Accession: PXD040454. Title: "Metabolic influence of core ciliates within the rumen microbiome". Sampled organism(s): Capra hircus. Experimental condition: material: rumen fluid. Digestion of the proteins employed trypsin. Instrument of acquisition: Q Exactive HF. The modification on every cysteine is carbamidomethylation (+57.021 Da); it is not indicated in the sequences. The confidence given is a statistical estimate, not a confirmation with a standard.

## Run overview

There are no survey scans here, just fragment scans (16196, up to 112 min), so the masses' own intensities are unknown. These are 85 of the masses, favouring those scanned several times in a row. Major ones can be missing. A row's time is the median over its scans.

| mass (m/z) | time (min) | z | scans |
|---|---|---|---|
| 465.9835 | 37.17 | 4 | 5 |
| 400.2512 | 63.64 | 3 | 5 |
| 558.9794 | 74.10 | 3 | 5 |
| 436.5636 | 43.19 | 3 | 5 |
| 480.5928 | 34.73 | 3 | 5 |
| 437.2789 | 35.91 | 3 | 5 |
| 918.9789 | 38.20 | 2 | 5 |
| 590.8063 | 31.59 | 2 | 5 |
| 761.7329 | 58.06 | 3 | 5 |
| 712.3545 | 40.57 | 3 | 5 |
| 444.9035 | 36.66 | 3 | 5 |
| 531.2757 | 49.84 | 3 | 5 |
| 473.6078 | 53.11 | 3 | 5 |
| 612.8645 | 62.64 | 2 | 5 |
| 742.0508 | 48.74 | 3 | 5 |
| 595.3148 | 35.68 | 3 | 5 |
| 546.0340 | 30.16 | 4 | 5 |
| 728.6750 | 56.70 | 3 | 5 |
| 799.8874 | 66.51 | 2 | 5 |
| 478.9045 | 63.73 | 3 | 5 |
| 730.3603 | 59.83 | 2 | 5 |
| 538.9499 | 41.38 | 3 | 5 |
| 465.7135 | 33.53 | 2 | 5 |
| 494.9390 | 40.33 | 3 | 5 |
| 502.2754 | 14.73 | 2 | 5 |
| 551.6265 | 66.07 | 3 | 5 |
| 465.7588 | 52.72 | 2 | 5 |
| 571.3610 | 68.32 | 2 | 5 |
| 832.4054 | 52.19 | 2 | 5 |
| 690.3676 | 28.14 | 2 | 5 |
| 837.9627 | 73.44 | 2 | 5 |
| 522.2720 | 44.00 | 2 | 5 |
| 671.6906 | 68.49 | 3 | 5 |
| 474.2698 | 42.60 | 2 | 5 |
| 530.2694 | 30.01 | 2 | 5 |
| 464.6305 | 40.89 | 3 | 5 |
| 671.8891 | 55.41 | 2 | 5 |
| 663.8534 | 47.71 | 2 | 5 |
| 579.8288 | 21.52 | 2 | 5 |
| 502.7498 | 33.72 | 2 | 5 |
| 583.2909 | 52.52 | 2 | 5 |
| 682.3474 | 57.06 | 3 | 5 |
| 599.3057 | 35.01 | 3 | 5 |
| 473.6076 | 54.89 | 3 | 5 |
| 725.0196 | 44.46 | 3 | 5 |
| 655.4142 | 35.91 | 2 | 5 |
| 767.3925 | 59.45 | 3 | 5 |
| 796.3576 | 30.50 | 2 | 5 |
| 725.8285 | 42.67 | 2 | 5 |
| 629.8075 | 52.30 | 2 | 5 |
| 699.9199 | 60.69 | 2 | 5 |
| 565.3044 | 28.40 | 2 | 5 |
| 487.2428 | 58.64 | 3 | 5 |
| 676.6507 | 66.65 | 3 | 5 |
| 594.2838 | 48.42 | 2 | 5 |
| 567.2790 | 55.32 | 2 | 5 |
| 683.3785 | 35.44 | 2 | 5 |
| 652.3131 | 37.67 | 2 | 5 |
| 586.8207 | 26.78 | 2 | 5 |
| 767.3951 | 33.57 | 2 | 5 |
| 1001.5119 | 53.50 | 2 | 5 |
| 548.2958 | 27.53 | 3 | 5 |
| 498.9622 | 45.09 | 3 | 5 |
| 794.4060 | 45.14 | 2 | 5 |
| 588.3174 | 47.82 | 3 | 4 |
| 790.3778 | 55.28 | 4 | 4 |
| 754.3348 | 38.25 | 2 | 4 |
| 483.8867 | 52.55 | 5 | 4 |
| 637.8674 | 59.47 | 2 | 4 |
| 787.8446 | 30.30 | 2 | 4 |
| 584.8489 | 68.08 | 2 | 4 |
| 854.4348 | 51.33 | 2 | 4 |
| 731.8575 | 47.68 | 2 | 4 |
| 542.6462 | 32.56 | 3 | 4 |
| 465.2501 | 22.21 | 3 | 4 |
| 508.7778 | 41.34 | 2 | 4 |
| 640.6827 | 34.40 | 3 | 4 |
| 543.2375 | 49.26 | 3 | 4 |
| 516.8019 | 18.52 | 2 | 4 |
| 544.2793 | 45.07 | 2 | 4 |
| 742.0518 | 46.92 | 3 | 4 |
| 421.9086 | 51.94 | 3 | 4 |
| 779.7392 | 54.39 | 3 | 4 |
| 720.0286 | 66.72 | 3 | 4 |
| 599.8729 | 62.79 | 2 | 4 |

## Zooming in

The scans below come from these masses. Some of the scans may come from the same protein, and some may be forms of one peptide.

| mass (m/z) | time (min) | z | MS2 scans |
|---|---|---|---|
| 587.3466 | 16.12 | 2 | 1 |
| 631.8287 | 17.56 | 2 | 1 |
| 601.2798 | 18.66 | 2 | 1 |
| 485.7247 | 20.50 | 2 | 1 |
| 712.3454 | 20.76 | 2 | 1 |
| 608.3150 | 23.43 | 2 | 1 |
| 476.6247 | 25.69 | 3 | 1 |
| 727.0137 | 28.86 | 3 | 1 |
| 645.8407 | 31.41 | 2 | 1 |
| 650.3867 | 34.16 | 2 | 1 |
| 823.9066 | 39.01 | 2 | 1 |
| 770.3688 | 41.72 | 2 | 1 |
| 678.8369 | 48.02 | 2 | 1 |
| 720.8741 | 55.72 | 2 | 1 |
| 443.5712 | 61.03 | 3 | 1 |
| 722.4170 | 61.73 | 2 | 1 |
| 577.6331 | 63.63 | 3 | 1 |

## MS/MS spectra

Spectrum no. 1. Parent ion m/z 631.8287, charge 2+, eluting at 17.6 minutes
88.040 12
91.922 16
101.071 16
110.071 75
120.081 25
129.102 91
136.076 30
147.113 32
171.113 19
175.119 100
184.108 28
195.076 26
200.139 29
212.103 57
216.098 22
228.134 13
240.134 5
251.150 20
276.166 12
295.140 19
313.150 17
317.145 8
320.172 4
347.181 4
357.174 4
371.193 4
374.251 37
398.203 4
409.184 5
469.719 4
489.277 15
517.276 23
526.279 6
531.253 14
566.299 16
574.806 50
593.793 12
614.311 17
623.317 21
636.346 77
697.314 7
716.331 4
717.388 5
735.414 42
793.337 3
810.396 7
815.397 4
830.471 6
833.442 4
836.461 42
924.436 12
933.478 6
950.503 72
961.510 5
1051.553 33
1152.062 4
Peptide call: NPTNTVFDAKR
Confidence: near certain, 99%
From: Heat shock protein family A (Hsp70) member 8 (A0A8C2P701)
Fragment annotation:
  175.12 y1 +R
  374.25 y3 +AK
  489.28 y4 +D
  636.35 y5 +F
  735.41 y6 +V
  836.46 y7 +T
  950.50 y8 +N
  1051.55 y9 +T
  526.28 y9^2
  574.81 y10^2 +P
  212.10 b2 +NP
  313.15 b3 +T
  933.48 y8-17
  517.28 y9-18^2
  195.08 b2-17
  295.14 b3-18
  409.18 b4-18
  184.11 a2
  623.32 precursor-17^2
  200.14 internal AK
  216.10 internal TN
  317.15 internal TNT
  88.04 D immonium
  120.08 F immonium

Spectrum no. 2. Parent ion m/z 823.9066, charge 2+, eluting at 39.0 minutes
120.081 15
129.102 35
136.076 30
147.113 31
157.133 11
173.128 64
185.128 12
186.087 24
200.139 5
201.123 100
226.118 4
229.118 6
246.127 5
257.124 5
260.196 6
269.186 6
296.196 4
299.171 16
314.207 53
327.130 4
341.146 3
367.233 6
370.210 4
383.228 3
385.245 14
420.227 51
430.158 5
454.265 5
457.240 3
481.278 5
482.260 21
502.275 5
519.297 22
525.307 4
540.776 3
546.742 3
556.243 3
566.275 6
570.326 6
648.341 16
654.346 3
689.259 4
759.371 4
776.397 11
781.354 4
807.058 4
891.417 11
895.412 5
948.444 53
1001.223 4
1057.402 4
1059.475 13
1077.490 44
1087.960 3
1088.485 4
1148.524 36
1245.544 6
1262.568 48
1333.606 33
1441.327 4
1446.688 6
Peptide call: SLLANAEGDQEVCIK
Confidence: near certain, 99%
From: Carbonic anhydrase (LOC106502860, A0A452FX14)
Fragment annotation:
  147.11 y1 +K
  260.20 y2 +I
  420.23 y3 +C
  519.30 y4 +V
  648.34 y5 +E
  776.40 y6 +Q
  891.42 y7 +D
  948.44 y8 +G
  1077.49 y9 +E
  1148.52 y10 +A
  1262.57 y11 +N
  1333.61 y12 +A
  1446.69 y13 +L
  201.12 b2 +SL
  314.21 b3 +L
  385.25 b4 +A
  570.33 b6 +NA
  129.10 y1-18
  759.37 y6-17
  1059.48 y9-18
  1245.54 y11-17
  296.20 b3-18
  367.23 b4-18
  481.28 b5-18
  482.26 b5-17
  173.13 a2
  157.13 internal LA-28
  185.13 internal LA
  186.09 internal AN
  229.12 internal EV
  257.12 internal ANA
  299.17 internal LAN
  370.21 internal LANA
  430.16 internal EGDQ

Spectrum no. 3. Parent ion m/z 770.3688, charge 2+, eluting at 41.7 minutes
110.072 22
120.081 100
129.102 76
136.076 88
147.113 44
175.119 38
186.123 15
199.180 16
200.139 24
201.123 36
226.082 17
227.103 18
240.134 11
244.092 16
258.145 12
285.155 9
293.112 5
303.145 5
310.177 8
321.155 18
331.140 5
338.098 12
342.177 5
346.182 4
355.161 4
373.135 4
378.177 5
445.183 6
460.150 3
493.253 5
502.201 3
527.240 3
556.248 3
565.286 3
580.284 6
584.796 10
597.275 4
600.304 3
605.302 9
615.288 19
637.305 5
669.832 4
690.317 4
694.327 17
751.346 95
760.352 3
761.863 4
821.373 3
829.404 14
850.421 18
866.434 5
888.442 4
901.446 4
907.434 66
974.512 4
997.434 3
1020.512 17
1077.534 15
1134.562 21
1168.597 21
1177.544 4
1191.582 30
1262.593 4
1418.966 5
Peptide call: GSGFGGGLGVGGGSFGGGR
Confidence: near certain, 99%
From: IF rod domain-containing protein (A0A8C2RTA9)
Fragment annotation:
  175.12 y1 +R
  346.18 y4 +GGG
  493.25 y5 +F
  580.28 y6 +S
  637.31 y7 +G
  694.33 y8 +G
  751.35 y9 +G
  850.42 y10 +V
  907.43 y11 +G
  1020.51 y12 +L
  1077.53 y13 +G
  1134.56 y14 +G
  1191.58 y15 +G
  669.83 y16^2 +F
  690.32 b9
  331.14 b4-18
  445.18 b6-18
  502.20 b7-18
  615.29 b8-18
  761.86 precursor-17^2
  285.16 internal GGGL
  120.08 F immonium

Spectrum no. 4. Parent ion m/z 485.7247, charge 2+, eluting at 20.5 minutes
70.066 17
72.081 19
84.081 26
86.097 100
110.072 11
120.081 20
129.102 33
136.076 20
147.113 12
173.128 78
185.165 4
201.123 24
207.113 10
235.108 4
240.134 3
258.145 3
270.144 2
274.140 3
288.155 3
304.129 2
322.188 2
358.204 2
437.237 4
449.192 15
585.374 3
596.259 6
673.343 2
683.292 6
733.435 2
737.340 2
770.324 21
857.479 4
Peptide call: SLSSFGGCR
Confidence: near certain, 99%
From: Keratin 78 (KRT78, A0A452G5E2) (or a close relative)
Fragment annotation:
  449.19 y4
  596.26 y5 +F
  683.29 y6 +S
  770.32 y7 +S
  201.12 b2 +SL
  288.16 b3 +S
  270.14 b3-18
  173.13 a2
  207.11 internal SF-28
  235.11 internal SF
  86.10 L/I immonium
  120.08 F immonium

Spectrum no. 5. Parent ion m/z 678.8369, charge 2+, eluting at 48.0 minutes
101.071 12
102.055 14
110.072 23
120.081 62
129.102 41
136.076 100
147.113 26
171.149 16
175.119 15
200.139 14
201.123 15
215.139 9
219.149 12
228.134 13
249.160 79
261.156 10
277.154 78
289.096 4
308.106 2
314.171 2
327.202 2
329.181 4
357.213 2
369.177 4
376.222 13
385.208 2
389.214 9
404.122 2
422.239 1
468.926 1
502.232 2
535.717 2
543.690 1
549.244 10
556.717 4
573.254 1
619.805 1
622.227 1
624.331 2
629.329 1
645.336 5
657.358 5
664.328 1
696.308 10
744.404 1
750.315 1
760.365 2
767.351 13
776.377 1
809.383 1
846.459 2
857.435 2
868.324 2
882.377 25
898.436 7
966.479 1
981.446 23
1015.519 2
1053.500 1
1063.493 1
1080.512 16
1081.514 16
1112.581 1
Peptide call: unassigned

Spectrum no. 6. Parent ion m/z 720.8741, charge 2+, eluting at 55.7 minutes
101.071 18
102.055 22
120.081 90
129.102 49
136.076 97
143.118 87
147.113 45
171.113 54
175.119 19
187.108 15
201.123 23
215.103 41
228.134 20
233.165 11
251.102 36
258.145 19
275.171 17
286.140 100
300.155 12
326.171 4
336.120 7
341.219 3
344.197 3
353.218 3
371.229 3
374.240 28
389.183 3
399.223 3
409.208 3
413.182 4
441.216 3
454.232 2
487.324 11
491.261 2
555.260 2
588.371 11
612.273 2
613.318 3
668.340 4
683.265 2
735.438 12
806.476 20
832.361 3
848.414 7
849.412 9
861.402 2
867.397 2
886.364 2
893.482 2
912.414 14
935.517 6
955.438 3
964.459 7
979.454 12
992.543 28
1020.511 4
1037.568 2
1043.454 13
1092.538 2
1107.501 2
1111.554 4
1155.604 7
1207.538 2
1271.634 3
Peptide call: none found
Seems to contain ions of: VDALMDEINFM(+15.99)K [z=2] - y1 147.11, b2 215.10, b3 286.14, b4 399.22, y3 441.22, y4 555.26, y5 668.34, y7 912.41, y8 1043.45

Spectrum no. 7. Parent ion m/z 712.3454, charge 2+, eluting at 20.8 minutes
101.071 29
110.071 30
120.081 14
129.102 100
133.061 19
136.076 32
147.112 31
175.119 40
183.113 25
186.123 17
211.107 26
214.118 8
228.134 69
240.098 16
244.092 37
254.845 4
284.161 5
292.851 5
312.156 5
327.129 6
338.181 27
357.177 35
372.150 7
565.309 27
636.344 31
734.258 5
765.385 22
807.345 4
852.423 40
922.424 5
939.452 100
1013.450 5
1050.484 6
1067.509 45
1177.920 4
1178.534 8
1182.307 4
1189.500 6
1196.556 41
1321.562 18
Peptide call: INEQSSEANLYR
Confidence: near certain, 99%
From: MAP28 protein (MAP28, A0A452E537)
Fragment annotation:
  175.12 y1 +R
  338.18 y2 +Y
  565.31 y4 +NL
  636.34 y5 +A
  765.39 y6 +E
  852.42 y7 +S
  939.45 y8 +S
  1067.51 y9 +Q
  1196.56 y10 +E
  228.13 b2 +IN
  357.18 b3 +E
  922.42 y8-17
  1050.48 y9-17
  1178.53 y10-18
  211.11 b2-17
  244.09 internal NE
  372.15 internal NEQ
  101.07 Q immonium
  136.08 Y immonium

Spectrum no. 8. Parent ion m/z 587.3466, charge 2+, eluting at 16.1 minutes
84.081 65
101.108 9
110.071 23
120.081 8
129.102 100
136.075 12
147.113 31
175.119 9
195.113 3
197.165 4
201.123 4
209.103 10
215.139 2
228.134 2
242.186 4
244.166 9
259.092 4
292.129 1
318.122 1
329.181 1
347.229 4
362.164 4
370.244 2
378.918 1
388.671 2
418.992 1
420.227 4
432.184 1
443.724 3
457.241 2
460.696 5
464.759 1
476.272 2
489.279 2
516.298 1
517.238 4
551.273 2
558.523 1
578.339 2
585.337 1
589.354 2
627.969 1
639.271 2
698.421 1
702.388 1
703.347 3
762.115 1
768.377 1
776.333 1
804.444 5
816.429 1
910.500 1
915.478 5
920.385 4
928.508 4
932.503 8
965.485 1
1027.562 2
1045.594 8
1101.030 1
Peptide call: KLQSQIETVK
Confidence: near certain, 99%
From: Keratin 78 (KRT78, A0A452G5E2) (or a close relative)
Fragment annotation:
  147.11 y1 +K
  347.23 y3 +TV
  476.27 y4 +E
  589.35 y5 +I
  804.44 y7 +SQ
  932.50 y8 +Q
  1045.59 y9 +L
  242.19 b2 +KL
  370.24 b3 +Q
  585.34 b5 +SQ
  698.42 b6 +I
  928.51 b8 +ET
  464.76 b8^2
  129.10 y1-18
  915.48 y8-17
  910.50 b8-18
  101.11 a1
  578.34 precursor-18^2
  329.18 internal LQS
  457.24 internal LQSQ
  84.08 K-17 immonium

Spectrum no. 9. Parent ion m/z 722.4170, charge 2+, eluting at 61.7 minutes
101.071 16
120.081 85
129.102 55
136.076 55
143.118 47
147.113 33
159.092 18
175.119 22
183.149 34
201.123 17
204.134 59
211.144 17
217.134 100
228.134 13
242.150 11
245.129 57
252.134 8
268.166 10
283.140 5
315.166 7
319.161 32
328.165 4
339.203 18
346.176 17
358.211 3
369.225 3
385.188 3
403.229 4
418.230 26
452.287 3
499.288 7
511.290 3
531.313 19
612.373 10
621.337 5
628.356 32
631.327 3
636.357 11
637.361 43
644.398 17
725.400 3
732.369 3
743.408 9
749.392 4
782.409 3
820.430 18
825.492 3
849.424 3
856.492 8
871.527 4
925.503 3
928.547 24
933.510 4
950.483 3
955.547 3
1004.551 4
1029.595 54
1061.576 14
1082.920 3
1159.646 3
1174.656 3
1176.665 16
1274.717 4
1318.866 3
Peptide call: GIPFTGQVLLVDGK
Confidence: near certain, 99%
From: Alpha-2-macroglobulin bait region domain-containing protein (A0A8C2NDC4)
Fragment annotation:
  147.11 y1 +K
  204.13 y2 +G
  319.16 y3 +D
  418.23 y4 +V
  531.31 y5 +L
  644.40 y6 +L
  871.53 y8 +QV
  928.55 y9 +G
  1029.60 y10 +T
  1176.67 y11 +F
  637.36 y12^2 +P
  268.17 b3 +GIP
  129.10 y1-18
  1159.65 y11-17
  628.36 y12-18^2
  143.12 a2
  183.15 internal IP-28
  211.14 internal IP
  217.13 internal PF-28
  228.13 internal QV
  245.13 internal PF
  328.17 internal PFT-18
  346.18 internal PFT
  358.21 internal IPF
  101.07 Q immonium
  120.08 F immonium
Likely interfering peptide: ATPLGAIAQFAAQGK [z=2] - y4 403.23, b6 511.29, y6 621.34, y7 749.39, y8 820.43, y9 933.51, y10 1004.55, y11 1061.58, y12 1174.66

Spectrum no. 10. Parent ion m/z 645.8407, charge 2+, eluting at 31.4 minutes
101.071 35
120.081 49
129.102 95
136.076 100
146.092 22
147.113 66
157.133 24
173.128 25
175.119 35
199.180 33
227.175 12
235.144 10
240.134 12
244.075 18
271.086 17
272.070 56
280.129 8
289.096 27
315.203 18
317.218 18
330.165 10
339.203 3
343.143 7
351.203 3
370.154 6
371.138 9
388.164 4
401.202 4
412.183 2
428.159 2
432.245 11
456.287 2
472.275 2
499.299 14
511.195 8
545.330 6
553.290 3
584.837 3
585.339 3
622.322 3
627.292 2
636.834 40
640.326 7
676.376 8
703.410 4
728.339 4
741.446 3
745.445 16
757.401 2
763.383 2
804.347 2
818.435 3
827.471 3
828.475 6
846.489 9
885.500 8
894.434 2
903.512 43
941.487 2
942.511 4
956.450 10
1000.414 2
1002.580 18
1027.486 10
Peptide call: QCVGTVTLDAVK
Confidence: near certain, 99%
From: MAP28 protein (MAP28, A0A452E537)
Fragment annotation:
  147.11 y1 +K
  317.22 y3 +AV
  432.25 y4 +D
  545.33 y5 +L
  745.45 y7 +VT
  846.49 y8 +T
  903.51 y9 +G
  1002.58 y10 +V
  289.10 b2 +QC
  388.16 b3 +V
  129.10 y1-18
  828.48 y8-18
  885.50 y9-18
  271.09 b2-18
  272.07 b2-17
  370.15 b3-18
  371.14 b3-17
  428.16 b4-17
  627.29 b6-18
  728.34 b7-18
  956.45 b9-18
  1027.49 b10-18
  101.07 a1
  636.83 precursor-18^2
  330.17 internal TLD
  401.20 internal TLDA

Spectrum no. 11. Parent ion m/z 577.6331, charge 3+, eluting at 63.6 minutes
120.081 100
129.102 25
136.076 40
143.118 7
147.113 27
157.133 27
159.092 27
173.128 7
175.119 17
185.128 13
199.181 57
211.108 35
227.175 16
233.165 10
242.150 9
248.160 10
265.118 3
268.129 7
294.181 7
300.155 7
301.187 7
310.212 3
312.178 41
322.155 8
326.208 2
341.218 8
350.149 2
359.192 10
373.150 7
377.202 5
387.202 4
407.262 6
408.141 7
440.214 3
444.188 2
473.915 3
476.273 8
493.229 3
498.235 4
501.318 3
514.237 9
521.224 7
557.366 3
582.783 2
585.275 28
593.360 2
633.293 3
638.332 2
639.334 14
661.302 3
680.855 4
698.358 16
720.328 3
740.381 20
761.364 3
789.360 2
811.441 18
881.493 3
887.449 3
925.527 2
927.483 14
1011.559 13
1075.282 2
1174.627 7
Peptide call: IAGEWYSILLASDHR
Confidence: near certain, 99%
From: Lipocalin/cytosolic fatty-acid binding domain-containing protein (A0A8C2R164)
Fragment annotation:
  175.12 y1 +R
  312.18 y2 +H
  514.24 y4 +SD
  585.28 y5 +A
  698.36 y6 +L
  811.44 y7 +L
  1011.56 y9 +SI
  1174.63 y10 +Y
  680.86 y11^2 +W
  185.13 b2 +IA
  242.15 b3 +G
  789.36 b7-18
  157.13 a2
  373.15 internal GEW
  444.19 internal AGEW
  136.08 Y immonium
  159.09 W immonium

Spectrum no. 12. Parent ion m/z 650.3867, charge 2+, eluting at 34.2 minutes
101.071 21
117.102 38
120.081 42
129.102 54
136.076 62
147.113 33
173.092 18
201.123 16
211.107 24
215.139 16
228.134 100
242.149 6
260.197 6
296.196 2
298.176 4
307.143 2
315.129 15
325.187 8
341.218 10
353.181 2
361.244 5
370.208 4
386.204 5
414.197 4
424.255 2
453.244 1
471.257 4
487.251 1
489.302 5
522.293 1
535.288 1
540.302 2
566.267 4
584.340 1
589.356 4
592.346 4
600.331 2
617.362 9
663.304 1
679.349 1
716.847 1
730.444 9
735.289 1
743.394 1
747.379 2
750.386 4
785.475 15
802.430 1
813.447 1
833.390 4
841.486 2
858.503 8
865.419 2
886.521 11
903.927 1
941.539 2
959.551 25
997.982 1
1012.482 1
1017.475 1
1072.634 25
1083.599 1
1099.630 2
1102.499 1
Peptide call: VQITQLQQTIK
Confidence: near certain, 99%
From: Keratin 78 (KRT78, A0A452G5E2) (or a close relative)
Fragment annotation:
  147.11 y1 +K
  260.20 y2 +I
  361.24 y3 +T
  489.30 y4 +Q
  617.36 y5 +Q
  730.44 y6 +L
  858.50 y7 +Q
  959.55 y8 +T
  1072.63 y9 +I
  228.13 b2 +VQ
  341.22 b3 +I
  129.10 y1-18
  600.33 y5-17
  941.54 y8-18
  211.11 b2-17
  424.26 b4-18
  215.14 internal IT
  242.15 internal QI
  370.21 internal QLQ
  471.26 internal QITQ
  101.07 Q immonium

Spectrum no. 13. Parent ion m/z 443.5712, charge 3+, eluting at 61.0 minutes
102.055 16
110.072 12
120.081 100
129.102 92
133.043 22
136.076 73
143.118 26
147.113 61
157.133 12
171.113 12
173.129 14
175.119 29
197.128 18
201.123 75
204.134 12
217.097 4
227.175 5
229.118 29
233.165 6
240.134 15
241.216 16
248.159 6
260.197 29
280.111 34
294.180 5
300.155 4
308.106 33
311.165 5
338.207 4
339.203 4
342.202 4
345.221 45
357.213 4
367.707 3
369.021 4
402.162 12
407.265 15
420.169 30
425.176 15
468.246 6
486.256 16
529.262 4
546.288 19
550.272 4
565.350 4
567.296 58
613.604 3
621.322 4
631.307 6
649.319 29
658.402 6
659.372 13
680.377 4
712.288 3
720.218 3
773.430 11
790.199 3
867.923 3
Peptide call: DLKEYICFLK
Confidence: near certain, 99%
From: Keratin 78 (KRT78, A0A452G5E2) (or a close relative)
Fragment annotation:
  147.11 y1 +K
  260.20 y2 +L
  407.27 y3 +F
  204.13 y3^2
  567.30 y4 +C
  680.38 y5 +I
  229.12 b2 +DL
  357.21 b3 +K
  486.26 b4 +E
  649.32 b5 +Y
  129.10 y1-18
  550.27 y4-17
  339.20 b3-18
  468.25 b4-18
  631.31 b5-18
  201.12 a2
  621.32 a5
  280.11 internal CF-28
  308.11 internal CF
  102.06 E immonium
  120.08 F immonium
  133.04 C(cam) immonium
  136.08 Y immonium

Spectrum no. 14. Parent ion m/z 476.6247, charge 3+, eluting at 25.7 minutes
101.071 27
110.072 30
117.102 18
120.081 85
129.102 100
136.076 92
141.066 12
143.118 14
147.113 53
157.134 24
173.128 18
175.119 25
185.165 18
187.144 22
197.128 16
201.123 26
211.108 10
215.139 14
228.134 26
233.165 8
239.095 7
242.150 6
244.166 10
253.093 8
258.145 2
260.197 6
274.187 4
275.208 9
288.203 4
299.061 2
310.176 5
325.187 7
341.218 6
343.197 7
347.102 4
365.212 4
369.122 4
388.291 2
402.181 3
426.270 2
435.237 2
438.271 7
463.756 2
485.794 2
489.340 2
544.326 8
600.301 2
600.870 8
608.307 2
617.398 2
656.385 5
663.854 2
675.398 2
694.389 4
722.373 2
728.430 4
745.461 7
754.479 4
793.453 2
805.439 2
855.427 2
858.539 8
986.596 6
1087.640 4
Compared with scan 12, this peptide measures about 128.09 Da heavier. The peaks in common include that scan's b2, b3 and y1. Shifted by that mass: scan 12's y2 to 388.29 (y3 here), y3 to 489.34 (y4 here), y4 to 617.40 (y5 here), y5 to 745.46 (y6 here), y6 to 858.54 (y7 here).
Peptide call: VQITQLQQTIKK
Confidence: near certain, 99%
From: Keratin 78 (KRT78, A0A452G5E2) (or a close relative)
Fragment annotation:
  147.11 y1 +K
  275.21 y2 +K
  388.29 y3 +I
  489.34 y4 +T
  617.40 y5 +Q
  745.46 y6 +Q
  858.54 y7 +L
  986.60 y8 +Q
  1087.64 y9 +T
  544.33 y9^2
  600.87 y10^2 +I
  228.13 b2 +VQ
  341.22 b3 +I
  129.10 y1-18
  728.43 y6-17
  656.39 y11-17^2
  211.11 b2-17
  793.45 b7-18
  101.07 Q immonium

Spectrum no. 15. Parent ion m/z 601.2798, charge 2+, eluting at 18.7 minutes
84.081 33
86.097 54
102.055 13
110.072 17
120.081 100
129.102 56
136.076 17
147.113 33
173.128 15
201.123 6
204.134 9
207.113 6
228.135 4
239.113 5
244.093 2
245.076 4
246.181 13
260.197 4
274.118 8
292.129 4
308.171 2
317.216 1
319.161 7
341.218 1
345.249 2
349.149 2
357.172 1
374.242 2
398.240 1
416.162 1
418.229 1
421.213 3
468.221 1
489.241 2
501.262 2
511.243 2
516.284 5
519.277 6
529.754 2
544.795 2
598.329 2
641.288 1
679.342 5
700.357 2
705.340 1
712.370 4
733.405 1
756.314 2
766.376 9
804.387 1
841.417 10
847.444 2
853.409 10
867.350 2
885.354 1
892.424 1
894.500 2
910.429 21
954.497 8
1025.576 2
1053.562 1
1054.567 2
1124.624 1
Peptide call: GSFGSSCSSVVK
Confidence: near certain, 99%
From: Keratin 78 (KRT78, A0A452G5E2) (or a close relative)
Fragment annotation:
  147.11 y1 +K
  246.18 y2 +V
  345.25 y3 +V
  679.34 y6 +CSS
  766.38 y7 +S
  853.41 y8 +S
  910.43 y9 +G
  292.13 b3 +GSF
  349.15 b4 +G
  129.10 y1-18
  892.42 y9-18
  274.12 b3-18
  84.08 K-17 immonium
  120.08 F immonium

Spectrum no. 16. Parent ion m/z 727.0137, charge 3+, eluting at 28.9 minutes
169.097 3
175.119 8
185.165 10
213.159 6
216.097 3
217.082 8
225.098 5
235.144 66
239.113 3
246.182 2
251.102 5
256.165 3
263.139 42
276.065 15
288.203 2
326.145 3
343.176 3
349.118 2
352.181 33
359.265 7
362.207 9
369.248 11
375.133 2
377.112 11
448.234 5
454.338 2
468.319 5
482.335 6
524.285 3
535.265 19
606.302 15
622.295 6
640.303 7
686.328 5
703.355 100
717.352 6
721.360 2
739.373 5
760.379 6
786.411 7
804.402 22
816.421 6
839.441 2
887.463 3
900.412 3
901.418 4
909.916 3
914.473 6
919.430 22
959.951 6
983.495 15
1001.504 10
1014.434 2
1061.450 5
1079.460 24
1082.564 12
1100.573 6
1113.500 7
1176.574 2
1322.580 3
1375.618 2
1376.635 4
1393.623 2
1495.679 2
Peptide call: YVVVSHTAGSVCDTPASCLR
Confidence: near certain, 99%
From: Peptidoglycan recognition protein 1 (A0A8C2R764)
Fragment annotation:
  175.12 y1 +R
  288.20 y2 +L
  448.23 y3 +C
  535.27 y4 +S
  606.30 y5 +A
  703.36 y6 +P
  352.18 y6^2
  804.40 y7 +T
  919.43 y8 +D
  1079.46 y9 +C
  1322.58 y12 +GSV
  1393.62 y13 +A
  263.14 b2 +YV
  362.21 b3 +V
  786.41 b7
  914.47 b9 +AG
  1001.50 b10 +S
  1100.57 b11 +V
  1375.62 b13 +CD
  686.33 y6-17
  343.18 y6-18^2
  901.42 y8-18
  1061.45 y9-18
  900.41 y17-18^2
  839.44 b8-18
  983.50 b10-18
  1082.56 b11-18
  235.14 a2
  169.10 internal PA
  216.10 internal AGS
  217.08 internal DT
  225.10 internal SH
  239.11 internal HT
  276.07 internal CD
  326.15 internal SHT
  375.13 internal VCD
  377.11 internal CDT

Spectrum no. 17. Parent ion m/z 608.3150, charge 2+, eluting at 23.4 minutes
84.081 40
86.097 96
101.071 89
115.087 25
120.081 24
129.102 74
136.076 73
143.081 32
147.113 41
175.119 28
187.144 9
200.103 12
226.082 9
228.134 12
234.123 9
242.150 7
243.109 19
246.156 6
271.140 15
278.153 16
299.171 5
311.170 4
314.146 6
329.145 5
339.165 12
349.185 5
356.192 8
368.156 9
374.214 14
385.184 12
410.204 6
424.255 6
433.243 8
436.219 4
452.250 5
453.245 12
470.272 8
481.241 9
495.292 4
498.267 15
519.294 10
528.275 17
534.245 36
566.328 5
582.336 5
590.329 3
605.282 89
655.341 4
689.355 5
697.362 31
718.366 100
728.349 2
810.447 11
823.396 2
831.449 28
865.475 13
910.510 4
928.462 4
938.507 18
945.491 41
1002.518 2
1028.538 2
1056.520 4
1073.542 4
Peptide call: AAQNLLACGAAR
Confidence: near certain, 99%
From: Peptidoglycan recognition protein 1 (A0A8C2R764)
Fragment annotation:
  175.12 y1 +R
  246.16 y2 +A
  374.21 y4 +GA
  534.25 y5 +C
  605.28 y6 +A
  718.37 y7 +L
  831.45 y8 +L
  945.49 y9 +N
  1073.54 y10 +Q
  143.08 b2 +AA
  271.14 b3 +Q
  385.18 b4 +N
  498.27 b5 +L
  928.46 y9-17
  1056.52 y10-17
  368.16 b4-17
  481.24 b5-17
  115.09 a2
  470.27 a5
  200.10 internal AQ
  228.13 internal NL
  243.11 internal QN
  314.15 internal AQN
  356.19 internal QNL
  86.10 L/I immonium
  101.07 Q immonium

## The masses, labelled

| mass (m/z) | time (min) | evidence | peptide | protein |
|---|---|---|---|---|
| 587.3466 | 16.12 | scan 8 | KLQSQIETVK | KRT78 (or a close relative) |
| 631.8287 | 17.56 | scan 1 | NPTNTVFDAKR | Heat shock protein family A (Hsp70) member 8 (A0A8C2P701) |
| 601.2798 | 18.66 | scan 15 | GSFGSSCSSVVK | KRT78 (or a close relative) |
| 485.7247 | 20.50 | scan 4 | SLSSFGGCR | KRT78 (or a close relative) |
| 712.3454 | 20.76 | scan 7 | INEQSSEANLYR | MAP28 |
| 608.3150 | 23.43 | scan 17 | AAQNLLACGAAR | Peptidoglycan recognition protein 1 (A0A8C2R764) |
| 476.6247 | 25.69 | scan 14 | VQITQLQQTIKK | KRT78 (or a close relative) |
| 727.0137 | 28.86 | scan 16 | YVVVSHTAGSVCDTPASCLR | Peptidoglycan recognition protein 1 (A0A8C2R764) |
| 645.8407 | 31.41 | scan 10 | QCVGTVTLDAVK | MAP28 |
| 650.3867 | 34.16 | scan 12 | VQITQLQQTIK | KRT78 (or a close relative) |
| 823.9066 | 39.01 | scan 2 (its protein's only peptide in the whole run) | SLLANAEGDQEVCIK | Carbonic anhydrase (A0A452FX14) (rests on one peptide) |
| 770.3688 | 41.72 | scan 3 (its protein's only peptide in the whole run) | GSGFGGGLGVGGGSFGGGR | IF rod domain-containing protein (A0A8C2RTA9) (rests on one peptide) |
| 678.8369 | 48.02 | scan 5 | unknown | - |
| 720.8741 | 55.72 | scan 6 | unknown | - |
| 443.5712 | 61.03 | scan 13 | DLKEYICFLK | KRT78 (or a close relative) |
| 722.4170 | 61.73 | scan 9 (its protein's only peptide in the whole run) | GIPFTGQVLLVDGK | Alpha-2-macroglobulin bait region domain-containing protein (A0A8C2NDC4) (rests on one peptide) |
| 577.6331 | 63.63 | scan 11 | IAGEWYSILLASDHR | Lipocalin/cytosolic fatty-acid binding domain-containing protein (A0A8C2R164) |

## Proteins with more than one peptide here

- Scans 4, 8, 12, 13, 14 and 15: 6 peptides of Keratin 78 (KRT78, A0A452G5E2). These scans cover residues 34-42, 232-241, 321-341 and 469-480 of its 541 residues.
- Scans 7 and 10: 2 peptides of MAP28 protein (MAP28, A0A452E537). These scans cover residues 45-56 and 106-117 of its 158 residues.
- Scans 16 and 17: 2 peptides of Peptidoglycan recognition protein 1 (A0A8C2R764). These scans cover residues 50-69 and 141-152 of its 191 residues.